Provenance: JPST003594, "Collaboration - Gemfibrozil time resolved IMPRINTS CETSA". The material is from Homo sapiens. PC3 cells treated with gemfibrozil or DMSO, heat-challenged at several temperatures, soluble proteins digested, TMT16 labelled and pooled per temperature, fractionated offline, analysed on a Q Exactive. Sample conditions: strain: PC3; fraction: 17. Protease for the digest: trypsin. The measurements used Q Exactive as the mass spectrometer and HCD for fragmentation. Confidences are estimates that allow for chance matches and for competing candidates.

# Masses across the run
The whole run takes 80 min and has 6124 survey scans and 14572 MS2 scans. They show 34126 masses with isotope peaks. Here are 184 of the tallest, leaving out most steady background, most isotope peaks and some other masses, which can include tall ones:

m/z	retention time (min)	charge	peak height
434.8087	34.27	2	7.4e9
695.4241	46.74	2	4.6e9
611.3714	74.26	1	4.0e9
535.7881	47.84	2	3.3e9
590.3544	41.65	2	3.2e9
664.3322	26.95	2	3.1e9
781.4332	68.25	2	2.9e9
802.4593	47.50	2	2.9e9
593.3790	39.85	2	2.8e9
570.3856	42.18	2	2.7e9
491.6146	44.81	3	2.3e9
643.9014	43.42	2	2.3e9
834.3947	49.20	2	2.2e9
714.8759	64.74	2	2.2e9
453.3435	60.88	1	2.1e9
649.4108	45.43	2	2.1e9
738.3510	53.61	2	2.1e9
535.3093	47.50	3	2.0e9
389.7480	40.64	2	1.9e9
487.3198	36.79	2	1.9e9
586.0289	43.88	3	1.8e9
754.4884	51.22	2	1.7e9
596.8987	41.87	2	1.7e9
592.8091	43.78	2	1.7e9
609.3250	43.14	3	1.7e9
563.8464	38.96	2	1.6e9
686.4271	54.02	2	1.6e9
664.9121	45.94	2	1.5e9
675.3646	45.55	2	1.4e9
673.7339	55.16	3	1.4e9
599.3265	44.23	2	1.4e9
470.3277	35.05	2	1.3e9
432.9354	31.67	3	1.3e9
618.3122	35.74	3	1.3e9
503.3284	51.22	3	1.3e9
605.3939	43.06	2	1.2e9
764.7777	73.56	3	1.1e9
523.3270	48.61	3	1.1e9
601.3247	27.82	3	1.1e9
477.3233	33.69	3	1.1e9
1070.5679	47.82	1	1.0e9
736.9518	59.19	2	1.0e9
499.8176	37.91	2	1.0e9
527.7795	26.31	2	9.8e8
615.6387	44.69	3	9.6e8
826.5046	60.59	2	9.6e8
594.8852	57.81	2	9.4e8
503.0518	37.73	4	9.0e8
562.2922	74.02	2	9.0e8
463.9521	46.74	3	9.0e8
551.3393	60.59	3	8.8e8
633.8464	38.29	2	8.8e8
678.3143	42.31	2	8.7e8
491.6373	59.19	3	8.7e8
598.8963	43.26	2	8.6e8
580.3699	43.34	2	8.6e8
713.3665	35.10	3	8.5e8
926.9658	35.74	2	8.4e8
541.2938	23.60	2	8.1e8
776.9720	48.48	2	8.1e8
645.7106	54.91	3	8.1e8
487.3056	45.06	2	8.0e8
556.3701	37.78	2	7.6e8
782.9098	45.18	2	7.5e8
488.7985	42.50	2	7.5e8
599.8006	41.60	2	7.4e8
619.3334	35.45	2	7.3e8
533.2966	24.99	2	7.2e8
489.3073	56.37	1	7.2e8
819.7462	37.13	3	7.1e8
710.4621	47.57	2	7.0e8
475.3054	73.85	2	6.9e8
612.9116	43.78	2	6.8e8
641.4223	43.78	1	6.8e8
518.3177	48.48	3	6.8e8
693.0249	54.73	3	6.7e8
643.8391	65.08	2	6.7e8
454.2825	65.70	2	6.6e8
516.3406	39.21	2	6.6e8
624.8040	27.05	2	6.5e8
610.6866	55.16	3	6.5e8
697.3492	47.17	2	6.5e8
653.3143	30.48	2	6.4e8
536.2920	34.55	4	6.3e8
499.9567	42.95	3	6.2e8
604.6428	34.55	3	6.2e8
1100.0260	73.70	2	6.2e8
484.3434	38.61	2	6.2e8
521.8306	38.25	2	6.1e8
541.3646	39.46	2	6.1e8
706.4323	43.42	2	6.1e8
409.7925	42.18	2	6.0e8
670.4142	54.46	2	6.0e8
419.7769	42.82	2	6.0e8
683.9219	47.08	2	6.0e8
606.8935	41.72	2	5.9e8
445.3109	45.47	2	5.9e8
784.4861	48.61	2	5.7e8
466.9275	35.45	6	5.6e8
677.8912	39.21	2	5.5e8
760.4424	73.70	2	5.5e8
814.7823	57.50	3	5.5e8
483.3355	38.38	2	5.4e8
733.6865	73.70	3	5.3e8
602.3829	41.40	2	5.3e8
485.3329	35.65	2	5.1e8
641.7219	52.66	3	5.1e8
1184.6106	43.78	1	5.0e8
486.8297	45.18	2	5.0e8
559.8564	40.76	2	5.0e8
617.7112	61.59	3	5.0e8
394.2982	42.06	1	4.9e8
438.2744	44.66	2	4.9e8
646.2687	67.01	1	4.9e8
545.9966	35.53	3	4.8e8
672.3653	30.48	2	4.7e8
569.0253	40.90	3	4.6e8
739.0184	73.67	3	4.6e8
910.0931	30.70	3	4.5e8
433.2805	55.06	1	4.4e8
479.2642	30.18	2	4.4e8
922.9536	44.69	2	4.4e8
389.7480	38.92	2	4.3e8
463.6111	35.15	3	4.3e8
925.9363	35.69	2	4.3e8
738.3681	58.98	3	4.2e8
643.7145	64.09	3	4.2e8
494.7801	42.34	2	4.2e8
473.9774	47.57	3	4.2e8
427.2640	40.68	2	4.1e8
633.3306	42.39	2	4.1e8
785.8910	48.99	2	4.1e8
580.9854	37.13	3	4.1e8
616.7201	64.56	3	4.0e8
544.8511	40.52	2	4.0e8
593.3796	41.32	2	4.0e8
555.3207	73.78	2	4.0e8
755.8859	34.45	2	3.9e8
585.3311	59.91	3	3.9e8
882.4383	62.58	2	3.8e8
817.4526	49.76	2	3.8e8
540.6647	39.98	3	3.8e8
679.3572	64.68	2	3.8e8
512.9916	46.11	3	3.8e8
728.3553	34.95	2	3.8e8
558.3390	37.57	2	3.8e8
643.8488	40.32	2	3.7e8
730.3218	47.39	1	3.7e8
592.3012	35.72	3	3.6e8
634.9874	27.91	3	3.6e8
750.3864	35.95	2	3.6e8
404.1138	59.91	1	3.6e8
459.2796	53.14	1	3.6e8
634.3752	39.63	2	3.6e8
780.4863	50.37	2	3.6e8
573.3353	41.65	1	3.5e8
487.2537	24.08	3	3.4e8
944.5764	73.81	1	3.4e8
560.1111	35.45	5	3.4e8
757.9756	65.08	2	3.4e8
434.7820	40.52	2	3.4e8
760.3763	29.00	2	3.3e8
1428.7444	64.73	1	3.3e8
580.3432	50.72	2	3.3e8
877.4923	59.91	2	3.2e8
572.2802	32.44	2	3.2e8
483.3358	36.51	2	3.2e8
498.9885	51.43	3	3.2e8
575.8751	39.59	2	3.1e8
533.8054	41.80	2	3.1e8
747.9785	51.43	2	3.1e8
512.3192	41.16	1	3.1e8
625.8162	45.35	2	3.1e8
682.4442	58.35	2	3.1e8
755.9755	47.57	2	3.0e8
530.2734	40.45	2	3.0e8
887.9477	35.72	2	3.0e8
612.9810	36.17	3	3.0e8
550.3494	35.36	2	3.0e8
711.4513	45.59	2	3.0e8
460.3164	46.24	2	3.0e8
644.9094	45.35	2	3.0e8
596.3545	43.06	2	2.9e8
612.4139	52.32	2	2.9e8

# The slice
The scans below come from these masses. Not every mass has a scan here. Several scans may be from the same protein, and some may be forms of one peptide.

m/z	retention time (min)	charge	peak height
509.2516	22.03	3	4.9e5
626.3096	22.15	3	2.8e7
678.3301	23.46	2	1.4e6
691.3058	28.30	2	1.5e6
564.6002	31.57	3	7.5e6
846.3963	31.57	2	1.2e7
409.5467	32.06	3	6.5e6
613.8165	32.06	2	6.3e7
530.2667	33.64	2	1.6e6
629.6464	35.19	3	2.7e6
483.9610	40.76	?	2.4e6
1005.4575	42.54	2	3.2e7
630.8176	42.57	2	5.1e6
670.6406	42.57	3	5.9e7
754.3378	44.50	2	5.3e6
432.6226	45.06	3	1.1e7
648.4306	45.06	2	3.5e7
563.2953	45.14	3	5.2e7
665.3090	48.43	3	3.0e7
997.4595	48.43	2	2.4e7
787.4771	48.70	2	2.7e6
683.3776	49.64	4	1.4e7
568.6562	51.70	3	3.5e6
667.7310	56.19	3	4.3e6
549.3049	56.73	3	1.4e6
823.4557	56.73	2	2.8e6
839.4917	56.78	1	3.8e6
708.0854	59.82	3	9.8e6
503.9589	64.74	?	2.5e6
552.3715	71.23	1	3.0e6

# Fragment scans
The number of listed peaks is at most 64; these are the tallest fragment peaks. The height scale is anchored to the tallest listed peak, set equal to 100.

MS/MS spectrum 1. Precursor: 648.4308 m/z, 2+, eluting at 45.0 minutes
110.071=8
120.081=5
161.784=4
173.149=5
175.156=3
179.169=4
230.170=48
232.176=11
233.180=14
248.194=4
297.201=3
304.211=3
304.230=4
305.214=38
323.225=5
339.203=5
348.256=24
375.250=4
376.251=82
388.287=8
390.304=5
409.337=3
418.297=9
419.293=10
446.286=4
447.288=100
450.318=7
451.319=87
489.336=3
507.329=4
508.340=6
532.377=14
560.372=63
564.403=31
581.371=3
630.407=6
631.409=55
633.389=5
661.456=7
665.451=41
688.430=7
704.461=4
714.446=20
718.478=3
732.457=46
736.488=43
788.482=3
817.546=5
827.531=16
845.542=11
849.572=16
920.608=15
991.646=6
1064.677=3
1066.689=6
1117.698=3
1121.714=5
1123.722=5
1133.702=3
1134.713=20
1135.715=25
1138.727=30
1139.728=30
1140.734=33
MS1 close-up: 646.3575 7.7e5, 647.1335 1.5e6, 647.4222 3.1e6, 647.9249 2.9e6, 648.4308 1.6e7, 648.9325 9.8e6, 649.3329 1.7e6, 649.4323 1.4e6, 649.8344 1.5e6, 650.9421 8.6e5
Fragment assignments:
* 451.319 = y1 +K[TMTpro]
* 564.403 = y2 +I
* 665.451 = y3 +T
* 736.488 = y4 +A
* 849.572 = y5 +I
* 920.608 = y6 +A
* 376.251 = b1 +[TMTpro]-A
* 447.288 = b2 +A
* 560.372 = b3 +I
* 631.409 = b4 +A
* 732.457 = b5 +T
* 845.542 = b6 +I
* 718.478 = y4-H2O
* 714.446 = b5-H2O
* 827.531 = b6-H2O
* 348.256 = a1
* 419.293 = a2
* 532.377 = a3
* 704.461 = a5
* 817.546 = a6
* 305.214 = tag ion
Matches:
1. [TMTpro]-AAIATIK[TMTpro]	99%

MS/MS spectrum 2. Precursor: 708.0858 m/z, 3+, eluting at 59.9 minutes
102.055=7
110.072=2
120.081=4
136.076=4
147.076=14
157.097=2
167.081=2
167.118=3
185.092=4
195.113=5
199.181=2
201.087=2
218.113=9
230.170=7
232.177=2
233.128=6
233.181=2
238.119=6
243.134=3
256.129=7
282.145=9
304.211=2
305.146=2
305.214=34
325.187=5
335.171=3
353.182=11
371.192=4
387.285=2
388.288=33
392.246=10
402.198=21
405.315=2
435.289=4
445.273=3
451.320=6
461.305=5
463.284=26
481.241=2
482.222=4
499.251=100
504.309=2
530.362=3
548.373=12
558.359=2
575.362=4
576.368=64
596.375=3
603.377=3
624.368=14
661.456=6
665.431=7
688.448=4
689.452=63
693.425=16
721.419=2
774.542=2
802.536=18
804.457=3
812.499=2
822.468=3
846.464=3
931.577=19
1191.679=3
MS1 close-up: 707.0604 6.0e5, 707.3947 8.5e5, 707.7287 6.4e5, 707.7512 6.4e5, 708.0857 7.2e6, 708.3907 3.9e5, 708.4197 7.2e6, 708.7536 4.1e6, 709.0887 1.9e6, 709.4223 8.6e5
Fragment assignments:
* 147.076 = y1 +Q
* 218.113 = y2 +A
* 305.146 = y3 +S
* 402.198 = y4 +P
* 499.251 = y5 +P
* 392.246 = b1 +[TMTpro]-S
* 463.284 = b2 +A
* 576.368 = b3 +L
* 689.452 = b4 +L
* 802.536 = b5 +L
* 931.577 = b6 +E
* 812.499 = b9²⁺ +PYK[TMTpro]
* 201.087 = y2-NH3
* 481.241 = y5-H2O
* 482.222 = y5-NH3
* 445.273 = b2-H2O
* 558.359 = b3-H2O
* 435.289 = a2
* 548.373 = a3
* 661.456 = a4
* 774.542 = a5
* 157.097 = internal PS-CO
* 167.081 = internal PS-H2O
* 167.118 = internal PP-CO
* 185.092 = internal PS
* 195.113 = internal PP
* 238.119 = internal PSA-H2O
* 243.134 = internal LE
* 256.129 = internal PSA
* 282.145 = internal PPS
* 353.182 = internal PPSA
* 530.362 = internal K[TMTpro]P
* 596.375 = internal YK[TMTpro]
* 693.425 = internal PYK[TMTpro]
* 822.468 = internal EPYK[TMTpro]
* 102.055 = immonium E
* 136.076 = immonium Y
* 305.214 = tag ion
Matches:
1. [TMTpro]-SALLLEPYK[TMTpro]PPSAQ	99%

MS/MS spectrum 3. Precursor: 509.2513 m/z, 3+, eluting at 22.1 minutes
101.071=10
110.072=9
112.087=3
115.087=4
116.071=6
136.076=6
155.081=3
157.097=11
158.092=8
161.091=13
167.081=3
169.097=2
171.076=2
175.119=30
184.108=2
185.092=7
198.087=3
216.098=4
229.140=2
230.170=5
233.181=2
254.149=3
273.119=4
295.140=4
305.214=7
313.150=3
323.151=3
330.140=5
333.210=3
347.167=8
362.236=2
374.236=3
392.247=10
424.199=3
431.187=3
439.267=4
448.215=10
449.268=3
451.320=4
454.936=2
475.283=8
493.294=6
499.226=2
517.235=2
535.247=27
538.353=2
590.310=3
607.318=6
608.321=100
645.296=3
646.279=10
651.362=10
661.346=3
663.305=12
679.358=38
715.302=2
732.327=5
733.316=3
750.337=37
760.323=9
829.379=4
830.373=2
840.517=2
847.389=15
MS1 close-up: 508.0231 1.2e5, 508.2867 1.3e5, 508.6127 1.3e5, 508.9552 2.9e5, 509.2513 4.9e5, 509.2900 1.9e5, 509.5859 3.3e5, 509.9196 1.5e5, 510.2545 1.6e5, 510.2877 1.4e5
Fragment assignments:
* 175.119 = y1 +R
* 347.167 = y3 +GD
* 448.215 = y4 +T
* 535.247 = y5 +S
* 663.305 = y6 +Q
* 750.337 = y7 +S
* 847.389 = y8 +P
* 424.199 = y8²⁺
* 517.235 = y10²⁺ +DA
* 392.247 = b1 +[TMTpro]-S
* 493.294 = b2 +T
* 608.321 = b3 +D
* 679.358 = b4 +A
* 158.092 = y1-NH3
* 273.119 = y2-NH3
* 330.140 = y3-NH3
* 431.187 = y4-NH3
* 216.098 = y4-NH3²⁺
* 645.296 = y6-H2O
* 646.279 = y6-NH3
* 323.151 = y6-H2O²⁺
* 732.327 = y7-H2O
* 733.316 = y7-NH3
* 829.379 = y8-H2O
* 475.283 = b2-H2O
* 590.310 = b3-H2O
* 661.346 = b4-H2O
* 651.362 = a4
* 157.097 = internal PS-CO
* 167.081 = internal PS-H2O
* 169.097 = internal AP
* 185.092 = internal PS
* 295.140 = internal PSQ-H2O
* 313.150 = internal PSQ
* 101.071 = immonium Q
* 112.087 = immonium R-NH3
* 305.214 = tag ion
Matches:
1. [TMTpro]-STDAPSQSTGDR	99%

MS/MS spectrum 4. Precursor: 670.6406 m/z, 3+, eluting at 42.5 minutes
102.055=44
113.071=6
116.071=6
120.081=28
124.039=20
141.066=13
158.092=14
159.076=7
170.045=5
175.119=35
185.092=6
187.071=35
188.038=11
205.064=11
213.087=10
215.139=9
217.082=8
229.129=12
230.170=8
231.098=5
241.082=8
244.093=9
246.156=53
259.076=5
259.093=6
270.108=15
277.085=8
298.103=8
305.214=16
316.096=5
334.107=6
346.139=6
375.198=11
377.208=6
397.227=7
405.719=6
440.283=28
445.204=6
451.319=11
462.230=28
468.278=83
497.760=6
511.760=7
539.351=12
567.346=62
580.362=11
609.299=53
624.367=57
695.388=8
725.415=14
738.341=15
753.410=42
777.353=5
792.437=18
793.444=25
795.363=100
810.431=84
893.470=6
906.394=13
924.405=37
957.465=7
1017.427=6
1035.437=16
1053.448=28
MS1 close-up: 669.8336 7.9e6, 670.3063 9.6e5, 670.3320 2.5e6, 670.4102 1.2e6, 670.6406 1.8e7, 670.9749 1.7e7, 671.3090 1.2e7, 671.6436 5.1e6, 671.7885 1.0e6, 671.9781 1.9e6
Fragment assignments:
* 175.119 = y1 +R
* 246.156 = y2 +A
* 375.198 = y3 +E
* 462.230 = y4 +S
* 609.299 = y5 +F
* 738.341 = y6 +E
* 795.363 = y7 +G
* 924.405 = y8 +E
* 1053.448 = y9 +E
* 468.278 = b1 +[TMTpro]-Y
* 567.346 = b2 +V
* 624.367 = b3 +G
* 753.410 = b4 +E
* 810.431 = b5 +G
* 957.465 = b6 +M[Oxidation]
* 158.092 = y1-NH3
* 229.129 = y2-NH3
* 445.204 = y4-NH3
* 777.353 = y7-H2O
* 906.394 = y8-H2O
* 1035.437 = y9-H2O
* 893.470 = b6-CH4SO
* 440.283 = a1
* 539.351 = a2
* 725.415 = a4
* 159.076 = internal GE-CO
* 187.071 = internal GE
* 205.064 = internal GM[Oxidation]
* 217.082 = internal SE
* 231.098 = internal EE-CO
* 241.082 = internal EE-H2O
* 244.093 = internal GEG
* 259.076 = internal M[Oxidation]E-H2O
* 259.093 = internal EE
* 277.085 = internal M[Oxidation]E
* 316.096 = internal EGM[Oxidation]-H2O
* 334.107 = internal EGM[Oxidation]
* 102.055 = immonium E
* 120.081 = immonium F
* 305.214 = tag ion
Matches:
1. [TMTpro]-YVGEGM[Oxidation]EEGEFSEAR	99%

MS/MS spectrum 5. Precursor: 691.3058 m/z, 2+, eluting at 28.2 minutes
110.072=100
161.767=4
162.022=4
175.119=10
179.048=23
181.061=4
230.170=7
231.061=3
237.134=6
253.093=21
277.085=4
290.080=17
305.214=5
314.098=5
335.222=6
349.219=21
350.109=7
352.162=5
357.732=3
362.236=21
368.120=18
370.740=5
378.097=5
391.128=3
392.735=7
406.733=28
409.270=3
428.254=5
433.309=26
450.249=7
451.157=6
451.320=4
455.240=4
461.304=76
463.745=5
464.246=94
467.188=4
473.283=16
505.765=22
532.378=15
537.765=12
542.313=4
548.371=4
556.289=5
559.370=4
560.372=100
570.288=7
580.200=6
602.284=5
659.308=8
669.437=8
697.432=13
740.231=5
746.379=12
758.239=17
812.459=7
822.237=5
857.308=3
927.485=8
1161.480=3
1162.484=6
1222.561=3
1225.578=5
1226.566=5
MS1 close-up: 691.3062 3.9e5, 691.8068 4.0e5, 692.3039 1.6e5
Fragment assignments:
* 179.048 = y1 +C[Carbamidomethyl]
* 822.237 = y6
* 362.236 = b1 +[TMTpro]-G
* 461.304 = b2 +V
* 560.372 = b3 +V
* 697.432 = b4 +H
* 349.219 = b4²⁺
* 812.459 = b5 +D
* 406.733 = b5²⁺
* 927.485 = b6 +D
* 464.246 = b6²⁺
* 537.765 = b7²⁺ +M[Oxidation]
* 602.284 = b8²⁺ +E
* 290.080 = y2-H2O
* 391.128 = y3-CH4SO
* 758.239 = y6-CH4SO
* 857.308 = y7-CH4SO
* 455.240 = b6-H2O²⁺
* 433.309 = a2
* 532.378 = a3
* 669.437 = a4
* 659.308 = p-CH4SO²⁺
* 231.061 = internal DD
* 237.134 = internal VH
* 253.093 = internal HD
* 277.085 = internal M[Oxidation]E
* 352.162 = internal VHD
* 368.120 = internal HDD
* 378.097 = internal DDM[Oxidation]
* 467.188 = internal VHDD
* 110.072 = immonium H
* 305.214 = tag ion
Matches:
1. [TMTpro]-GVVHDDM[Oxidation]EC[Carbamidomethyl]	99%

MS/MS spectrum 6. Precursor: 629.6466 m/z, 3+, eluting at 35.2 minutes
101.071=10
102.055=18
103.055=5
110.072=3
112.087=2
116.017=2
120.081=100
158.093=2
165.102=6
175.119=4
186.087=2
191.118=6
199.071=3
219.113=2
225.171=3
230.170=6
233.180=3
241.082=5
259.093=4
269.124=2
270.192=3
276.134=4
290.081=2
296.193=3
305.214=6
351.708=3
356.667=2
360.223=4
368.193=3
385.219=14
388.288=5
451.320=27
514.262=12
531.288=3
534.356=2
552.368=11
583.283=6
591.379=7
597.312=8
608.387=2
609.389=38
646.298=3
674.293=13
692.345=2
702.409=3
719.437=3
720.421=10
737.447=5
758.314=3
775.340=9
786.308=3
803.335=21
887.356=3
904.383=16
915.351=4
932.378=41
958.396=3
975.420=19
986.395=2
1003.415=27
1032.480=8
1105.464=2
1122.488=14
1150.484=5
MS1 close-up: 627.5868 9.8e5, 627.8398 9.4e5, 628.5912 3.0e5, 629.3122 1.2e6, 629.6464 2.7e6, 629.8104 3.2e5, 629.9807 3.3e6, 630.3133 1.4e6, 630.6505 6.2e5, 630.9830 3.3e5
Fragment assignments:
* 451.320 = y1 +K[TMTpro]
* 552.368 = y2 +T
* 609.389 = y3 +G
* 737.447 = y4 +Q
* 270.192 = b2 +RL
* 385.219 = b3 +D
* 514.262 = b4 +E
* 674.293 = b5 +C[Carbamidomethyl]
* 803.335 = b6 +E
* 932.378 = b7 +E
* 1003.415 = b8 +A
* 1150.484 = b9 +F
* 534.356 = y2-H2O
* 591.379 = y3-H2O
* 296.193 = y3-H2O²⁺
* 719.437 = y4-H2O
* 720.421 = y4-NH3
* 360.223 = y4-H2O²⁺
* 368.193 = b3-NH3
* 786.308 = b6-NH3
* 915.351 = b7-NH3
* 986.395 = b8-NH3
* 646.298 = a5
* 775.340 = a6
* 904.383 = a7
* 975.420 = a8
* 1122.488 = a9
* 158.093 = internal QG-CO
* 186.087 = internal QG
* 191.118 = internal AF-CO
* 219.113 = internal AF
* 241.082 = internal EE-H2O
* 259.093 = internal EE
* 276.134 = internal FQ
* 290.081 = internal EC[Carbamidomethyl]
* 101.071 = immonium Q
* 102.055 = immonium E
* 112.087 = immonium R-NH3
* 120.081 = immonium F
* 305.214 = tag ion
Matches:
1. RLDEC[Carbamidomethyl]EEAFQGTK[TMTpro]	99%

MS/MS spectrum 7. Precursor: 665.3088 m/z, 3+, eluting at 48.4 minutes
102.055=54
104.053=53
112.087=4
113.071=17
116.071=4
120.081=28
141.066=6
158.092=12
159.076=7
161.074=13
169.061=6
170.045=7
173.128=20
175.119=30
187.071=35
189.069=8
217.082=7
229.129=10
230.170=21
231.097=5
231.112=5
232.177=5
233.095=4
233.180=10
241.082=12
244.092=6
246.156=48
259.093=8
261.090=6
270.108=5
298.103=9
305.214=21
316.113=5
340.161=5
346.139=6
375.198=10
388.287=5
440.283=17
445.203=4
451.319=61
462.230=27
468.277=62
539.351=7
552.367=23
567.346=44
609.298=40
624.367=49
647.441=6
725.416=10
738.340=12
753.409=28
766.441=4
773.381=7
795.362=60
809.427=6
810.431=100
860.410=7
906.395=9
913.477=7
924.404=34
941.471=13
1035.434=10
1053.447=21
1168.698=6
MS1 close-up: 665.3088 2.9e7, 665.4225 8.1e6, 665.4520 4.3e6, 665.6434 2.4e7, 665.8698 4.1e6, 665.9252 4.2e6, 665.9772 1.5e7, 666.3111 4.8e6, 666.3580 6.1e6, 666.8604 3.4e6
Relative to scan 4, the neutral mass is about 16.00 Da lighter. Recurring here: that scan's y2, y3, y4, y5, y6, y7, y8 and y9. Shifted by that mass: that scan's b6 to 941.471.
Fragment assignments:
* 175.119 = y1 +R
* 246.156 = y2 +A
* 375.198 = y3 +E
* 462.230 = y4 +S
* 609.298 = y5 +F
* 738.340 = y6 +E
* 795.362 = y7 +G
* 924.404 = y8 +E
* 1053.447 = y9 +E
* 468.277 = b1 +[TMTpro]-Y
* 567.346 = b2 +V
* 624.367 = b3 +G
* 753.409 = b4 +E
* 810.431 = b5 +G
* 941.471 = b6 +M
* 158.092 = y1-NH3
* 229.129 = y2-NH3
* 445.203 = y4-NH3
* 906.395 = y8-H2O
* 1035.434 = y9-H2O
* 440.283 = a1
* 539.351 = a2
* 725.416 = a4
* 913.477 = a6
* 159.076 = internal GE-CO
* 161.074 = internal GM-CO
* 169.061 = internal GE-H2O
* 187.071 = internal GE
* 189.069 = internal GM
* 217.082 = internal SE
* 231.097 = internal EE-CO
* 233.095 = internal ME-CO
* 241.082 = internal EE-H2O
* 244.092 = internal GEG
* 259.093 = internal EE
* 261.090 = internal ME
* 298.103 = internal EEG-H2O
* 316.113 = internal EEG
* 102.055 = immonium E
* 104.053 = immonium M
* 112.087 = immonium R-NH3
* 120.081 = immonium F
* 305.214 = tag ion
Matches:
1. [TMTpro]-YVGEGMEEGEFSEAR	99%

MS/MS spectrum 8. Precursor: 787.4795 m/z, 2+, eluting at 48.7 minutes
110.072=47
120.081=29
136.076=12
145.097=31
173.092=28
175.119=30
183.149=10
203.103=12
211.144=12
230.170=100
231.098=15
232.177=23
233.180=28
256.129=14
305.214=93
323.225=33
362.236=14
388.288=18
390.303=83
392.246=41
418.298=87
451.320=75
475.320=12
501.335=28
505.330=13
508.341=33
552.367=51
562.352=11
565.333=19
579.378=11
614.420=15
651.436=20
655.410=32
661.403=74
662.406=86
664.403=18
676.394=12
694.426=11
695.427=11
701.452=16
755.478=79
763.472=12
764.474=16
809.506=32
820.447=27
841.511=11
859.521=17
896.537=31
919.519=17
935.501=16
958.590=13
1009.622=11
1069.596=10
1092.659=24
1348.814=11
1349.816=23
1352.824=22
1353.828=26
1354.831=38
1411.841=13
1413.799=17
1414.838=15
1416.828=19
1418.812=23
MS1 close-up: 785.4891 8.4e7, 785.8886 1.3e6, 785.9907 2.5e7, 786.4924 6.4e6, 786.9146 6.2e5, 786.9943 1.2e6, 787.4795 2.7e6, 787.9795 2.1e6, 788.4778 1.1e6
Fragment assignments:
* 451.320 = y1 +K[TMTpro]
* 552.367 = y2 +T
* 651.436 = y3 +V
* 809.506 = y5 +GT
* 896.537 = y6 +S
* 1009.622 = y7 +L
* 418.298 = b1 +[TMTpro]-I
* 565.333 = b2 +M[Oxidation]
* 1092.659 = y8-CH4SO
* 501.335 = b2-CH4SO
* 614.420 = b3-CH4SO
* 701.452 = b4-CH4SO
* 859.521 = b6-CH4SO
* 958.590 = b7-CH4SO
* 390.303 = a1
* 755.478 = p-CH4SO²⁺
* 305.214 = tag ion
Matches:
1. [TMTpro]-IM[Oxidation]LSGTVTK[TMTpro]	99%

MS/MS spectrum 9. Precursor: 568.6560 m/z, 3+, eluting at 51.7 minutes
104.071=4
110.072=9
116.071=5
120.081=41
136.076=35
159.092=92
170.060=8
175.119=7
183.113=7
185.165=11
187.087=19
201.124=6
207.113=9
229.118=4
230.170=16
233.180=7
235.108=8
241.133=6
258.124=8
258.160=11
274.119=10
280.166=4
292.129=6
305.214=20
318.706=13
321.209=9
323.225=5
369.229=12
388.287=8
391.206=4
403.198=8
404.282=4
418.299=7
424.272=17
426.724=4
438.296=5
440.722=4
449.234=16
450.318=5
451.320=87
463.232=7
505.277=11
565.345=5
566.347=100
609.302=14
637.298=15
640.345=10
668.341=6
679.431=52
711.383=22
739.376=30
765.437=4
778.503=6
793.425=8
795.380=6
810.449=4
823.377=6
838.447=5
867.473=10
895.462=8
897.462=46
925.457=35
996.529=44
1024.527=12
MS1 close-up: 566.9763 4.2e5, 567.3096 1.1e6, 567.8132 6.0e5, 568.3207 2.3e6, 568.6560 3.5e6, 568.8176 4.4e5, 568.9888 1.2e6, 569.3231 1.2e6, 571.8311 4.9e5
Fragment assignments: none made
Matches: none found

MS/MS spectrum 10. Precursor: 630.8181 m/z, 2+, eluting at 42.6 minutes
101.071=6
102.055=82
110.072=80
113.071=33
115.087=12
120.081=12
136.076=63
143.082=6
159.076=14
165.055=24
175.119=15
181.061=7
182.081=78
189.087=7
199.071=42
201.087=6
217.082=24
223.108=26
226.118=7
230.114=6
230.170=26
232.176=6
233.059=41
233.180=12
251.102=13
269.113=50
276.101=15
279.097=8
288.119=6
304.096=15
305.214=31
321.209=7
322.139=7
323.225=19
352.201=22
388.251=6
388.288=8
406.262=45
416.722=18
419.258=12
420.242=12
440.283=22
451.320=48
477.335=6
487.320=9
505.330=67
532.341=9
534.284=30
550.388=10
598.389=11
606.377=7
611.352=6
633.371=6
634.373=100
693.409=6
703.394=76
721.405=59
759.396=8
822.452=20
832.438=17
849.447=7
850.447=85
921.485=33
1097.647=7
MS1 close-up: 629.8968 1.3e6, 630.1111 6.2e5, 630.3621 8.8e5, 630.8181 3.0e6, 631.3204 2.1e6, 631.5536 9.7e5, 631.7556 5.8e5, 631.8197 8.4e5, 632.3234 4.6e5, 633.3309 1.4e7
Fragment assignments:
* 182.081 = y1 +Y
* 269.113 = y2 +S
* 406.262 = b1 +[TMTpro]-T
* 505.330 = b2 +V
* 634.373 = b3 +E
* 721.405 = b4 +S
* 850.447 = b5 +E
* 921.485 = b6 +A
* 251.102 = y2-H2O
* 322.139 = y3-H2O
* 487.320 = b2-H2O
* 703.394 = b4-H2O
* 832.438 = b5-H2O
* 477.335 = a2
* 606.377 = a3
* 693.409 = a4
* 822.452 = a5
* 115.087 = internal AA-CO
* 143.082 = internal AA
* 159.076 = internal AS
* 189.087 = internal ES-CO
* 199.071 = internal ES-H2O
* 201.087 = internal EA
* 217.082 = internal ES
* 230.114 = internal AAS
* 288.119 = internal SEA
* 102.055 = immonium E
* 136.076 = immonium Y
* 305.214 = tag ion
Matches:
1. [TMTpro]-TVESEAASY	99%

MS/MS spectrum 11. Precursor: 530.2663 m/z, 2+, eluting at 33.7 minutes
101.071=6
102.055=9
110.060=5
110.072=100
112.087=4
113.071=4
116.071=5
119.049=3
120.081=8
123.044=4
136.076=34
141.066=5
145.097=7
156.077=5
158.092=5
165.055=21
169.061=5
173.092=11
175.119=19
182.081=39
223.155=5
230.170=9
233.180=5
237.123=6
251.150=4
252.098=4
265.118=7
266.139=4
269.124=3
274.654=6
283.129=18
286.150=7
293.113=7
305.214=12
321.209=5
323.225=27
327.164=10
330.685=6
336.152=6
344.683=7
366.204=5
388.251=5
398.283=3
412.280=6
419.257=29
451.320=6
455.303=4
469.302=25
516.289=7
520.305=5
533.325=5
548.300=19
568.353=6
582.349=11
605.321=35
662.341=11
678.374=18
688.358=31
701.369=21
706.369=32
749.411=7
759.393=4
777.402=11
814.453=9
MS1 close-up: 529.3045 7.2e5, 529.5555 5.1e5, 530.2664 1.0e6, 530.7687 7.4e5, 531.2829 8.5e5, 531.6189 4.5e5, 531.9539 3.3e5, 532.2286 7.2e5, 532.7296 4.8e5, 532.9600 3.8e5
Fragment assignments:
* 182.081 = y1 +Y
* 283.129 = y2 +T
* 419.257 = b1 +[TMTpro]-N
* 548.300 = b2 +E
* 605.321 = b3 +G
* 706.369 = b4 +T
* 777.402 = b5 +A
* 265.118 = y2-H2O
* 336.152 = y3-H2O
* 688.358 = b4-H2O
* 759.393 = b5-H2O
* 520.305 = a2
* 678.374 = a4
* 749.411 = a5
* 102.055 = immonium E
* 136.076 = immonium Y
* 305.214 = tag ion
Matches:
1. [TMTpro]-NEGTATY	99%

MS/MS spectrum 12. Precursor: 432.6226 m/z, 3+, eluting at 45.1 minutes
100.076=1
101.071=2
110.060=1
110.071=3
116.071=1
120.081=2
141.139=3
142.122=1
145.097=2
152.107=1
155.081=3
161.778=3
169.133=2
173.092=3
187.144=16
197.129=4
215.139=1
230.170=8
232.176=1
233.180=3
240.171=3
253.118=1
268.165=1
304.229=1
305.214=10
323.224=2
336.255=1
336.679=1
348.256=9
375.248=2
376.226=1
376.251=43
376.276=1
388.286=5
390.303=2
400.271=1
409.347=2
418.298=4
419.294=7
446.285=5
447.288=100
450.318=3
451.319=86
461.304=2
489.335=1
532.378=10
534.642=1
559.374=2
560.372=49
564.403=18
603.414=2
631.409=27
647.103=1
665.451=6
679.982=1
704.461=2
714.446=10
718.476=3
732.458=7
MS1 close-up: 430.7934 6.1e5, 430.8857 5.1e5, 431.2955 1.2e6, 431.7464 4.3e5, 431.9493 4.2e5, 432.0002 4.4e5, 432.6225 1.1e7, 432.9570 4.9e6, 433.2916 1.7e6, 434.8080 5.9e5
Same neutral mass as scan 1, at another charge and at about the same time. Shared peaks include scan 1's b1, b2, b3, b4, b5, y1, y2 and y3.
Fragment assignments:
* 451.319 = y1 +K[TMTpro]
* 564.403 = y2 +I
* 665.451 = y3 +T
* 376.251 = b1 +[TMTpro]-A
* 447.288 = b2 +A
* 560.372 = b3 +I
* 631.409 = b4 +A
* 732.458 = b5 +T
* 718.476 = y4-H2O
* 714.446 = b5-H2O
* 348.256 = a1
* 419.294 = a2
* 532.378 = a3
* 603.414 = a4
* 704.461 = a5
* 145.097 = internal AT-CO
* 155.081 = internal AT-H2O
* 173.092 = internal AT
* 187.144 = internal TI-CO
* 197.129 = internal TI-H2O
* 215.139 = internal TI
* 305.214 = tag ion
Matches:
1. [TMTpro]-AAIATIK[TMTpro]	99%

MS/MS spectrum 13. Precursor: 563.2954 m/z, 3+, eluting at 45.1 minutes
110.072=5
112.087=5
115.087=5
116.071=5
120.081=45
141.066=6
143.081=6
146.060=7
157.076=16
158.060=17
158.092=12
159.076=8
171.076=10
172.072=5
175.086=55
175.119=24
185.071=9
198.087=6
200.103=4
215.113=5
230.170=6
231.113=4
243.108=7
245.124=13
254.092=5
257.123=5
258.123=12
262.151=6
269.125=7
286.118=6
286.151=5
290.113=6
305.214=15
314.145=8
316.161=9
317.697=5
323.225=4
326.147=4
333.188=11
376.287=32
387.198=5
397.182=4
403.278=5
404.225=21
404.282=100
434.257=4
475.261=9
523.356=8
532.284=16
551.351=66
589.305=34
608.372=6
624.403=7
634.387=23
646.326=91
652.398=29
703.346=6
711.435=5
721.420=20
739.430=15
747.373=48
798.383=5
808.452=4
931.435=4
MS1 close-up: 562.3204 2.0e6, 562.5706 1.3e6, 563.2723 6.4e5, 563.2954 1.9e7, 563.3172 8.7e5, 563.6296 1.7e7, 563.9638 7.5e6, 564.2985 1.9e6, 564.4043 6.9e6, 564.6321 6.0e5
Fragment assignments: none made
Matches: unidentified

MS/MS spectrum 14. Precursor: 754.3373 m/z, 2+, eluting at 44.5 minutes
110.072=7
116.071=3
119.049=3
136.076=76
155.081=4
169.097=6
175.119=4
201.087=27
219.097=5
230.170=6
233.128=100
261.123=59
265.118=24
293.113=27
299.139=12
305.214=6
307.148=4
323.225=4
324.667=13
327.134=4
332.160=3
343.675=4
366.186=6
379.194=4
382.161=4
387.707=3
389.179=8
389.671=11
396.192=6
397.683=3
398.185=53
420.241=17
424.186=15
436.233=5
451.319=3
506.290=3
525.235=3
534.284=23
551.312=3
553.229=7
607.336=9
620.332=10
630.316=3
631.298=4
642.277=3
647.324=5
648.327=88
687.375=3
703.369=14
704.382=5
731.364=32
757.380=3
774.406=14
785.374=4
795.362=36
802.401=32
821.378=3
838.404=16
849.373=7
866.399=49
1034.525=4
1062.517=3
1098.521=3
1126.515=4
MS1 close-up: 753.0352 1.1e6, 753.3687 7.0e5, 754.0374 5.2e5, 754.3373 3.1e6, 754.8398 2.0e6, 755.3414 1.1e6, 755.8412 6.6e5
Fragment assignments:
* 219.097 = y2 +EA
* 382.161 = y3 +Y
* 642.277 = y5 +PY
* 420.241 = b1 +[TMTpro]-D
* 534.284 = b2 +N
* 648.327 = b3 +N
* 795.362 = b4 +M[Oxidation]
* 866.399 = b5 +A
* 1126.515 = b7 +PY
* 201.087 = y2-H2O
* 630.316 = b3-H2O
* 631.298 = b3-NH3
* 731.364 = b4-CH4SO
* 802.401 = b5-CH4SO
* 849.373 = b5-NH3
* 1062.517 = b7-CH4SO
* 506.290 = a2
* 620.332 = a3
* 838.404 = a5
* 1098.521 = a7
* 332.160 = internal APY
* 424.186 = internal PYY
* 553.229 = internal PYYE
* 136.076 = immonium Y
* 305.214 = tag ion
Matches:
1. [TMTpro]-DNNM[Oxidation]APYYEA	99%

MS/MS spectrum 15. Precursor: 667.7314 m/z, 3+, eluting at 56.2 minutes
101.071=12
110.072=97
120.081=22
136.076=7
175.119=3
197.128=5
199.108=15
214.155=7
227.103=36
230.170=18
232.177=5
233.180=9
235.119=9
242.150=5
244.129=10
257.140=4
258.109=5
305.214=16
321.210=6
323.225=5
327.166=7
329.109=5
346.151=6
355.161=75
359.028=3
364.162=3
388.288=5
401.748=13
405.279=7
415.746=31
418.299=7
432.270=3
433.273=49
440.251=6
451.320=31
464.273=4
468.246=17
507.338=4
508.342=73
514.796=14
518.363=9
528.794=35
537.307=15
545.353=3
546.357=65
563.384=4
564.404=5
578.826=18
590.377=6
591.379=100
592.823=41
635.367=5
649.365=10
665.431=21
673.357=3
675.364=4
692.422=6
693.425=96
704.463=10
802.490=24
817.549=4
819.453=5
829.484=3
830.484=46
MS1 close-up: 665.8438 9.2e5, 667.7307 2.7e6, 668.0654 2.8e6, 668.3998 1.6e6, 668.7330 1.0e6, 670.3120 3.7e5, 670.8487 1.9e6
Fragment assignments:
* 451.320 = y1 +K[TMTpro]
* 508.342 = y2 +G
* 591.379 = y3 +T[Dehydrated]
* 704.463 = y4 +I
* 817.549 = y5 +L
* 433.273 = b1 +[TMTpro]-Q
* 546.357 = b2 +L
* 693.425 = b3 +F
* 830.484 = b4 +H
* 415.746 = b4²⁺
* 464.273 = b5²⁺ +P
* 528.794 = b6²⁺ +E
* 592.823 = b7²⁺ +Q
* 649.365 = b8²⁺ +L
* 405.279 = a1
* 518.363 = a2
* 665.431 = a3
* 802.490 = a4
* 197.128 = internal IT[Dehydrated]
* 199.108 = internal PE-CO
* 214.155 = internal QL-CO
* 227.103 = internal PE
* 235.119 = internal HP
* 242.150 = internal QL
* 258.109 = internal EQ
* 346.151 = internal HPE-H2O
* 355.161 = internal PEQ
* 364.162 = internal HPE
* 468.246 = internal PEQL
* 101.071 = immonium Q
* 110.072 = immonium H
* 120.081 = immonium F
* 305.214 = tag ion
Matches:
1. [TMTpro]-QLFHPEQLIT[Dehydrated]GK[TMTpro]	45%
2. [TMTpro]-QIFHPEQLIT[Dehydrated]GK[TMTpro]	45%

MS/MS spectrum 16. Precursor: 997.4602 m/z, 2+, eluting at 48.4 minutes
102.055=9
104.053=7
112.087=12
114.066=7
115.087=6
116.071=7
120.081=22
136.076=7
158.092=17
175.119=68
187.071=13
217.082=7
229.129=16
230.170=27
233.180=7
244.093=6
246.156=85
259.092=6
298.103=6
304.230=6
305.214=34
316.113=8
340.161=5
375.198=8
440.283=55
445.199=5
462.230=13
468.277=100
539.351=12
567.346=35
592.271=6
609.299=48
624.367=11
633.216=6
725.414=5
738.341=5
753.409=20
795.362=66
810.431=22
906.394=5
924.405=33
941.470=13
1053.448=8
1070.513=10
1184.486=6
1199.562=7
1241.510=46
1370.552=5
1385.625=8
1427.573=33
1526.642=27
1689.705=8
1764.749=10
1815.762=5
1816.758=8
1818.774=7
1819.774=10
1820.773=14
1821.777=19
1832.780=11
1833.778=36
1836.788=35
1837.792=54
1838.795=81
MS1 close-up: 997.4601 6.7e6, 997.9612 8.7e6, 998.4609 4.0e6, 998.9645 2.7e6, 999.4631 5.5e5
Same neutral mass as scan 7, in a different charge state and at about the same time. Shared peaks include scan 7's y2, y3, y4, y5, y6, y7, y8 and y9.
Fragment assignments:
* 175.119 = y1 +R
* 246.156 = y2 +A
* 375.198 = y3 +E
* 462.230 = y4 +S
* 609.299 = y5 +F
* 738.341 = y6 +E
* 795.362 = y7 +G
* 924.405 = y8 +E
* 1053.448 = y9 +E
* 1184.486 = y10 +M
* 1241.510 = y11 +G
* 1370.552 = y12 +E
* 1427.573 = y13 +G
* 1526.642 = y14 +V
* 468.277 = b1 +[TMTpro]-Y
* 567.346 = b2 +V
* 624.367 = b3 +G
* 753.409 = b4 +E
* 810.431 = b5 +G
* 941.470 = b6 +M
* 1070.513 = b7 +E
* 1199.562 = b8 +E
* 1385.625 = b10 +GE
* 158.092 = y1-NH3
* 229.129 = y2-NH3
* 445.199 = y4-NH3
* 592.271 = y5-NH3
* 906.394 = y8-H2O
* 440.283 = a1
* 539.351 = a2
* 725.414 = a4
* 187.071 = internal GE
* 217.082 = internal SE
* 244.093 = internal GEG
* 259.092 = internal EE
* 298.103 = internal EEG-H2O
* 316.113 = internal EEG
* 102.055 = immonium E
* 104.053 = immonium M
* 112.087 = immonium R-NH3
* 120.081 = immonium F
* 136.076 = immonium Y
* 305.214 = tag ion
Matches:
1. [TMTpro]-YVGEGMEEGEFSEAR	99%

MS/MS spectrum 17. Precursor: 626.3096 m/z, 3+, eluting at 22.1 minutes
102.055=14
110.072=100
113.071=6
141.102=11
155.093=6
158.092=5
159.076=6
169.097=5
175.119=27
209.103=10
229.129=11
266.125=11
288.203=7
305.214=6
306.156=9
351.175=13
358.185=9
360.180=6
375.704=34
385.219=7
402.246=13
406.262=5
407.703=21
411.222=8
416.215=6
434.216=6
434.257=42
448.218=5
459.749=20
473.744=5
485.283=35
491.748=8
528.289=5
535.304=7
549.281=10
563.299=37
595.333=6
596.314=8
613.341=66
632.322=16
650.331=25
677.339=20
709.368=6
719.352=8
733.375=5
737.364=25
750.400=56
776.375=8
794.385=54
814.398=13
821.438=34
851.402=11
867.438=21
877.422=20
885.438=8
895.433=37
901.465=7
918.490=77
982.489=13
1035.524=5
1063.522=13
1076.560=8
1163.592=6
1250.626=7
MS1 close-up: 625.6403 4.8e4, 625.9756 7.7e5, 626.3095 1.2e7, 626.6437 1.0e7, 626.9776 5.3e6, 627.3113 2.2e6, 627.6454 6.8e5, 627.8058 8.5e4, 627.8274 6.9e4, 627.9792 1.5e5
Fragment assignments:
* 175.119 = y1 +R
* 288.203 = y2 +L
* 402.246 = y3 +N
* 549.281 = y4 +M[Oxidation]
* 677.339 = y5 +Q
* 814.398 = y6 +H
* 407.703 = y6²⁺
* 885.438 = y7 +A
* 982.489 = y8 +P
* 491.748 = y8²⁺
* 434.257 = b1 +[TMTpro]-E
* 563.299 = b2 +E
* 650.331 = b3 +S
* 737.364 = b4 +S
* 794.385 = b5 +G
* 895.433 = b6 +T
* 1063.522 = b8 +PA
* 158.092 = y1-NH3
* 385.219 = y3-NH3
* 485.283 = y4-CH4SO
* 613.341 = y5-CH4SO
* 750.400 = y6-CH4SO
* 375.704 = y6-CH4SO²⁺
* 821.438 = y7-CH4SO
* 918.490 = y8-CH4SO
* 459.749 = y8-CH4SO²⁺
* 1076.560 = y10-CH4SO
* 1163.592 = y11-CH4SO
* 1250.626 = y12-CH4SO
* 632.322 = b3-H2O
* 719.352 = b4-H2O
* 776.375 = b5-H2O
* 877.422 = b6-H2O
* 406.262 = a1
* 535.304 = a2
* 709.368 = a4
* 867.438 = a6
* 1035.524 = a8
* 141.102 = internal PA-CO
* 159.076 = internal GT
* 169.097 = internal PA
* 209.103 = internal AH
* 266.125 = internal HQ
* 306.156 = internal PAH
* 434.216 = internal PAHQ
* 102.055 = immonium E
* 110.072 = immonium H
* 305.214 = tag ion
Matches:
1. [TMTpro]-EESSGTPAHQM[Oxidation]NLR	99%

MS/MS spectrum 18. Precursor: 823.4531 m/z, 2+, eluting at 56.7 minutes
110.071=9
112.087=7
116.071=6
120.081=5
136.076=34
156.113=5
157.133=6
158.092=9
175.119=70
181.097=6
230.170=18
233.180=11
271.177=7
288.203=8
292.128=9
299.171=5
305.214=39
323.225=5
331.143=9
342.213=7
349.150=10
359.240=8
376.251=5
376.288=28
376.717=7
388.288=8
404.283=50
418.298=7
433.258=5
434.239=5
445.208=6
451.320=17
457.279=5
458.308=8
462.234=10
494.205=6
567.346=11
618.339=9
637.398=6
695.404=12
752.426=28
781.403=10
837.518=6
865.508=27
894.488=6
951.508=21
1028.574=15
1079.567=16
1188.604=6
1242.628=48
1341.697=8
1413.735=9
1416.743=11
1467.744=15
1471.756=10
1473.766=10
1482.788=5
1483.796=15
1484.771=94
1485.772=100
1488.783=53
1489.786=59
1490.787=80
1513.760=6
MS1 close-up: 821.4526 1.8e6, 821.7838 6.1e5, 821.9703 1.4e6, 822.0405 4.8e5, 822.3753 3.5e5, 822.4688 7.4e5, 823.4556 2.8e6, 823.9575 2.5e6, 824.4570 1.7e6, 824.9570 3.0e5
Fragment assignments:
* 175.119 = y1 +R
* 288.203 = y2 +I
* 359.240 = y3 +A
* 458.308 = y4 +V
* 618.339 = y5 +C[Carbamidomethyl]
* 781.403 = y6 +Y
* 894.488 = y7 +L
* 951.508 = y8 +G
* 1079.567 = y9 +Q
* 1242.628 = y10 +Y
* 404.283 = b1 +[TMTpro]-V
* 567.346 = b2 +Y
* 695.404 = b3 +Q
* 752.426 = b4 +G
* 865.508 = b5 +L
* 1028.574 = b6 +Y
* 1188.604 = b7 +C[Carbamidomethyl]
* 158.092 = y1-NH3
* 271.177 = y2-NH3
* 342.213 = y3-NH3
* 376.288 = a1
* 837.518 = a5
* 299.171 = internal QGL
* 331.143 = internal C[Carbamidomethyl]VA
* 349.150 = internal YQG
* 462.234 = internal YQGL
* 494.205 = internal GLYC[Carbamidomethyl]
* 112.087 = immonium R-NH3
* 136.076 = immonium Y
* 305.214 = tag ion
Matches:
1. [TMTpro]-VYQGLYC[Carbamidomethyl]VAIR	99%

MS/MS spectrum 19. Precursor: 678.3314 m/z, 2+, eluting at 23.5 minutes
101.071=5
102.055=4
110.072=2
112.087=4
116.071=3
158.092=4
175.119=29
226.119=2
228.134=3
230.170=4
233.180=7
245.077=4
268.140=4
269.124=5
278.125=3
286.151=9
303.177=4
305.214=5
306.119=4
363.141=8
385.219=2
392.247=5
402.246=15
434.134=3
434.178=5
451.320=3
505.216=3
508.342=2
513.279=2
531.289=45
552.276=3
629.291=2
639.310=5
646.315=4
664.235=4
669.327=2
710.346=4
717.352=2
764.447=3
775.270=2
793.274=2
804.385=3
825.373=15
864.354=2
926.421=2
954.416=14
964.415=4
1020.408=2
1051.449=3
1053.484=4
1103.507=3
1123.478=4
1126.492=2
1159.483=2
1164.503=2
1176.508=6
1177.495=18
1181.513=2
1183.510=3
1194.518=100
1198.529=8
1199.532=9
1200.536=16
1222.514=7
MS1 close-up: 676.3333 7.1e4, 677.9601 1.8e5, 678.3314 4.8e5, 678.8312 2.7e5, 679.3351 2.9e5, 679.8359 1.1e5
Fragment assignments:
* 175.119 = y1 +R
* 303.177 = y2 +Q
* 402.246 = y3 +V
* 531.289 = y4 +E
* 646.315 = y5 +D
* 717.352 = y6 +A
* 804.385 = y7 +S
* 964.415 = y8 +C[Carbamidomethyl]
* 392.247 = b1 +[TMTpro]-S
* 552.276 = b2 +C[Carbamidomethyl]
* 639.310 = b3 +S
* 710.346 = b4 +A
* 825.373 = b5 +D
* 954.416 = b6 +E
* 1053.484 = b7 +V
* 158.092 = y1-NH3
* 286.151 = y2-NH3
* 385.219 = y3-NH3
* 513.279 = y4-H2O
* 629.291 = y5-NH3
* 926.421 = a6
* 669.327 = p-H2O²⁺
* 434.134 = internal C[Carbamidomethyl]SAD
* 101.071 = immonium Q
* 102.055 = immonium E
* 112.087 = immonium R-NH3
* 305.214 = tag ion
Matches:
1. [TMTpro]-SC[Carbamidomethyl]SADEVQR	99%

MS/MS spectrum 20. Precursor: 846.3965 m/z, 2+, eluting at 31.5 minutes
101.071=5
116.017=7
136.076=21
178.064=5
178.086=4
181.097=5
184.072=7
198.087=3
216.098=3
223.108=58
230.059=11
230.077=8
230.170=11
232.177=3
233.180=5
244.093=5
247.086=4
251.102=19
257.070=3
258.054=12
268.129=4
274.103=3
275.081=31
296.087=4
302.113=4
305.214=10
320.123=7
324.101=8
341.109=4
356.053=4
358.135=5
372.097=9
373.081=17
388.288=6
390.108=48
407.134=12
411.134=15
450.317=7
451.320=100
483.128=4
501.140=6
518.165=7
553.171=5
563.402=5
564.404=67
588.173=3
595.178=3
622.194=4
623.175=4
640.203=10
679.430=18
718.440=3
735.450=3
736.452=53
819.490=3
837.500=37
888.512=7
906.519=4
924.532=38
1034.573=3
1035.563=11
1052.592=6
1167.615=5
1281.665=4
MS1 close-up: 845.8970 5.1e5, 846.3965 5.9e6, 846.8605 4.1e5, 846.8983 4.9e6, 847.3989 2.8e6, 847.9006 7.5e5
Fragment assignments:
* 451.320 = y1 +K[TMTpro]
* 564.404 = y2 +I
* 679.430 = y3 +D
* 736.452 = y4 +G
* 837.500 = y5 +T
* 924.532 = y6 +S
* 1052.592 = y7 +Q
* 1167.615 = y8 +D
* 1281.665 = y9 +N
* 251.102 = b2 +SY
* 411.134 = b3 +C[Carbamidomethyl]
* 640.203 = b5 +ND
* 718.440 = y4-H2O
* 819.490 = y5-H2O
* 906.519 = y6-H2O
* 1034.573 = y7-H2O
* 1035.563 = y7-NH3
* 622.194 = b5-H2O
* 623.175 = b5-NH3
* 223.108 = a2
* 198.087 = internal QS-H2O
* 216.098 = internal QS
* 230.077 = internal ND
* 244.093 = internal DQ
* 247.086 = internal C[Carbamidomethyl]N-CO
* 274.103 = internal TGD
* 275.081 = internal C[Carbamidomethyl]N
* 324.101 = internal YC[Carbamidomethyl]
* 358.135 = internal NDQ
* 390.108 = internal C[Carbamidomethyl]ND
* 518.165 = internal C[Carbamidomethyl]NDQ
* 553.171 = internal YC[Carbamidomethyl]ND
* 101.071 = immonium Q
* 136.076 = immonium Y
* 305.214 = tag ion
Matches:
1. SYC[Carbamidomethyl]NDQSTGDIK[TMTpro]	99%

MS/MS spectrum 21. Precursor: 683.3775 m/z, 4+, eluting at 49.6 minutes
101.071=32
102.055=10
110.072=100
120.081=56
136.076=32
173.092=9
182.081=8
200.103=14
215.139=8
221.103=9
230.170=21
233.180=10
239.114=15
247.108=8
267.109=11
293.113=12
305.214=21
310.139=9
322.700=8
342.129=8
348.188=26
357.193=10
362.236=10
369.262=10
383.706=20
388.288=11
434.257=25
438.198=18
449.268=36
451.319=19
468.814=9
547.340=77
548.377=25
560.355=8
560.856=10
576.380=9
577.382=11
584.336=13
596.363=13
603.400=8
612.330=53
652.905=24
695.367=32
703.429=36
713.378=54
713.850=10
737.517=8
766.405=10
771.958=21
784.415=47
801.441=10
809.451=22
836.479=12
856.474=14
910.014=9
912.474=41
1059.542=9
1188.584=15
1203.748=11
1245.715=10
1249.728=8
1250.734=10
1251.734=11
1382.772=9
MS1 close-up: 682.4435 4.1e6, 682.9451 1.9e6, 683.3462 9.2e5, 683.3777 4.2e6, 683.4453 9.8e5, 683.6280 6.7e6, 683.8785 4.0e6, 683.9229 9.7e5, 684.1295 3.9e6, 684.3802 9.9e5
Fragment assignments:
* 451.319 = y1 +K[TMTpro]
* 809.451 = y4 +PTC[Carbamidomethyl]
* 596.363 = y7²⁺ +LLR
* 652.905 = y8²⁺ +I
* 703.429 = y9²⁺ +T
* 771.958 = y10²⁺ +H
* 836.479 = y11²⁺ +E
* 910.014 = y12²⁺ +F
* 362.236 = b1 +[TMTpro]-G
* 449.268 = b2 +S
* 612.330 = b3 +Y
* 713.378 = b4 +T
* 784.415 = b5 +A
* 912.474 = b6 +Q
* 1059.542 = b7 +F
* 1188.584 = b8 +E
* 713.850 = b10²⁺ +HT
* 348.188 = y3-NH3²⁺
* 695.367 = b4-H2O
* 766.405 = b5-H2O
* 584.336 = a3
* 173.092 = internal TA
* 200.103 = internal AQ
* 215.139 = internal TI
* 221.103 = internal HT-H2O
* 239.114 = internal HT
* 267.109 = internal EH
* 101.071 = immonium Q
* 102.055 = immonium E
* 110.072 = immonium H
* 120.081 = immonium F
* 136.076 = immonium Y
* 305.214 = tag ion
Matches:
1. [TMTpro]-GSYTAQFEHTILLRPTC[Carbamidomethyl]K[TMTpro]	99%

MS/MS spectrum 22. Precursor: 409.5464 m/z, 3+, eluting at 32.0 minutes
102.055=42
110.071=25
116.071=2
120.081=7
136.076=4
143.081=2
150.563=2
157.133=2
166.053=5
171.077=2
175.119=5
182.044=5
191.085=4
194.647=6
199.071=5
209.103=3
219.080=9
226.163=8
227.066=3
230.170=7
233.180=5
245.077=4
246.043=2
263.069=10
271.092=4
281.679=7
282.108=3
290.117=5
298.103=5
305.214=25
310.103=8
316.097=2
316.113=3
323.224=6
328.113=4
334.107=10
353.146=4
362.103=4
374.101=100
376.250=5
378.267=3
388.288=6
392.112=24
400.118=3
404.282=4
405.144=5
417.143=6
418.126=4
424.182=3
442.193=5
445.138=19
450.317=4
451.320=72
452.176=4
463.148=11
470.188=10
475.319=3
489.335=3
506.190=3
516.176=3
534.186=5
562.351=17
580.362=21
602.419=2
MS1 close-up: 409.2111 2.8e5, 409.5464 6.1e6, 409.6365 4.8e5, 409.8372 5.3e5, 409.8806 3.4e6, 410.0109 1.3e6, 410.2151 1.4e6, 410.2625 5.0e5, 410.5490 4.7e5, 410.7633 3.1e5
Fragment assignments:
* 451.320 = y1 +K[TMTpro]
* 226.163 = y1²⁺
* 580.362 = y2 +E
* 245.077 = b2 +ED
* 392.112 = b3 +M[Oxidation]
* 463.148 = b4 +A
* 534.186 = b5 +A
* 562.351 = y2-H2O
* 281.679 = y2-H2O²⁺
* 227.066 = b2-H2O
* 328.113 = b3-CH4SO
* 374.101 = b3-H2O
* 445.138 = b4-H2O
* 470.188 = b5-CH4SO
* 516.176 = b5-H2O
* 102.055 = a1
* 506.190 = a5
* 143.081 = internal AA
* 191.085 = internal M[Oxidation]A-CO
* 219.080 = internal M[Oxidation]A
* 263.069 = internal DM[Oxidation]
* 290.117 = internal M[Oxidation]AA
* 334.107 = internal DM[Oxidation]A
* 405.144 = internal DM[Oxidation]AA
* 305.214 = tag ion
Matches:
1. EDM[Oxidation]AALEK[TMTpro]	99%

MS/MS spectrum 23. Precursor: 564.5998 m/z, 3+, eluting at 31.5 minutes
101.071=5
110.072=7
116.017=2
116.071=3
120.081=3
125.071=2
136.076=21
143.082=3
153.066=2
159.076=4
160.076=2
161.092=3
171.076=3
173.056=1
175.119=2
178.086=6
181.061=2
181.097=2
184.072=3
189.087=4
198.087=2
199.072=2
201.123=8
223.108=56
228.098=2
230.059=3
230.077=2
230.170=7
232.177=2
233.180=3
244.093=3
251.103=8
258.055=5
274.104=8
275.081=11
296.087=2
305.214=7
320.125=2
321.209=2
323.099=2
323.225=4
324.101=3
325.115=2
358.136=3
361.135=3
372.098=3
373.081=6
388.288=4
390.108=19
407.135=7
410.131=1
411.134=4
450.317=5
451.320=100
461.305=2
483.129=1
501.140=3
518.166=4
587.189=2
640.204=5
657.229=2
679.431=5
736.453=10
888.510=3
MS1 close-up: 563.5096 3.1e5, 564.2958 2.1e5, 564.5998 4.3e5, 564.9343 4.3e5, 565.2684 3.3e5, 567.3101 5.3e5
The same neutral mass as scan 20, at another charge and at about the same time. Recurring here: scan 20's b2, b3, b5, y1, y3 and y4.
Fragment assignments:
* 451.320 = y1 +K[TMTpro]
* 679.431 = y3 +DI
* 736.453 = y4 +G
* 251.103 = b2 +SY
* 411.134 = b3 +C[Carbamidomethyl]
* 640.204 = b5 +ND
* 223.108 = a2
* 159.076 = internal TG
* 161.092 = internal ST-CO
* 171.076 = internal ST-H2O
* 173.056 = internal GD
* 189.087 = internal ST
* 230.077 = internal ND
* 244.093 = internal DQ
* 274.104 = internal TGD
* 275.081 = internal C[Carbamidomethyl]N
* 324.101 = internal YC[Carbamidomethyl]
* 358.136 = internal NDQ
* 361.135 = internal STGD
* 390.108 = internal C[Carbamidomethyl]ND
* 518.166 = internal C[Carbamidomethyl]NDQ
* 101.071 = immonium Q
* 136.076 = immonium Y
* 305.214 = tag ion
Matches:
1. SYC[Carbamidomethyl]NDQSTGDIK[TMTpro]	99%

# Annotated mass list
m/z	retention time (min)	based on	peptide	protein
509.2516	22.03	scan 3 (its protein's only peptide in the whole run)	[TMTpro]-STDAPSQSTGDR	TNRC6B (rests on one peptide)
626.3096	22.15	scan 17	[TMTpro]-EESSGTPAHQM[Oxidation]NLR	FERMT2
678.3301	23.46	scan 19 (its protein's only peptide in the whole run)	[TMTpro]-SC[Carbamidomethyl]SADEVQR	HNRNPH1 (rests on one peptide)
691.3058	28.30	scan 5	[TMTpro]-GVVHDDM[Oxidation]EC[Carbamidomethyl]	METAP2
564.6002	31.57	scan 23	SYC[Carbamidomethyl]NDQSTGDIK[TMTpro]	HPRT1
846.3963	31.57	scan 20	SYC[Carbamidomethyl]NDQSTGDIK[TMTpro]	HPRT1
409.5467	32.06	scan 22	EDM[Oxidation]AALEK[TMTpro]	TUBA1B (or a close relative)
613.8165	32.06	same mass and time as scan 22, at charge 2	EDM[Oxidation]AALEK[TMTpro]	TUBA1B (or a close relative)
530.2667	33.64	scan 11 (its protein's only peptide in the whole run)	[TMTpro]-NEGTATY	JUP (rests on one peptide)
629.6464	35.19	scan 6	RLDEC[Carbamidomethyl]EEAFQGTK[TMTpro]	PSME3
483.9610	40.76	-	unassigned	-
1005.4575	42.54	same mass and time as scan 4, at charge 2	[TMTpro]-YVGEGM[Oxidation]EEGEFSEAR	TUBA1B (or a close relative)
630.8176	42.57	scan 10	[TMTpro]-TVESEAASY	PSME3
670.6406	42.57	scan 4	[TMTpro]-YVGEGM[Oxidation]EEGEFSEAR	TUBA1B (or a close relative)
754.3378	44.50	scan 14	[TMTpro]-DNNM[Oxidation]APYYEA	PSMD6
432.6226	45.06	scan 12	[TMTpro]-AAIATIK[TMTpro]	TUBA1B (or a close relative)
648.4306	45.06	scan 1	[TMTpro]-AAIATIK[TMTpro]	TUBA1B (or a close relative)
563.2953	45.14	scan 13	unassigned	-
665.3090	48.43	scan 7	[TMTpro]-YVGEGMEEGEFSEAR	TUBA1B (or a close relative)
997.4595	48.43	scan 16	[TMTpro]-YVGEGMEEGEFSEAR	TUBA1B (or a close relative)
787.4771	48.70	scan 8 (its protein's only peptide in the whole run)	[TMTpro]-IM[Oxidation]LSGTVTK[TMTpro]	CREG1 (rests on one peptide)
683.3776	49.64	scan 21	[TMTpro]-GSYTAQFEHTILLRPTC[Carbamidomethyl]K[TMTpro]	METAP2
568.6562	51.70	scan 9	unassigned	-
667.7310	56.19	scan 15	[TMTpro]-QLFHPEQLIT[Dehydrated]GK[TMTpro] (I or L uncertain)	TUBA1B (or a close relative)
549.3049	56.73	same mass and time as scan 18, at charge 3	[TMTpro]-VYQGLYC[Carbamidomethyl]VAIR	PSMD6
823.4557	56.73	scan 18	[TMTpro]-VYQGLYC[Carbamidomethyl]VAIR	PSMD6
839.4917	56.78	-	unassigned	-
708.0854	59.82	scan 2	[TMTpro]-SALLLEPYK[TMTpro]PPSAQ	GET3
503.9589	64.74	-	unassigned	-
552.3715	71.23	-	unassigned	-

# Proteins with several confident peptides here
- Scans 1, 4, 7, 12, 15, 16 and 22: 4 peptides of Tubulin alpha-1B chain (TUBA1B, P68363). These scans cover residues 85-96, 330-336 and 408-430 of its 451 residues. Each could also come from a close relative.
- Scans 5 and 21: 2 peptides of Methionine aminopeptidase 2 (METAP2, P50579). These scans cover residues 372-380 and 452-469 of its 478 residues.
- Scans 6 and 10: 2 peptides of Proteasome activator complex subunit 3 (PSME3, P61289). These scans cover residues 88-100 and 167-175 of its 254 residues.
- Scans 14 and 18: 2 peptides of 26S proteasome non-ATPase regulatory subunit 6 (PSMD6, Q15008). These scans cover residues 47-56 and 182-192 of its 389 residues.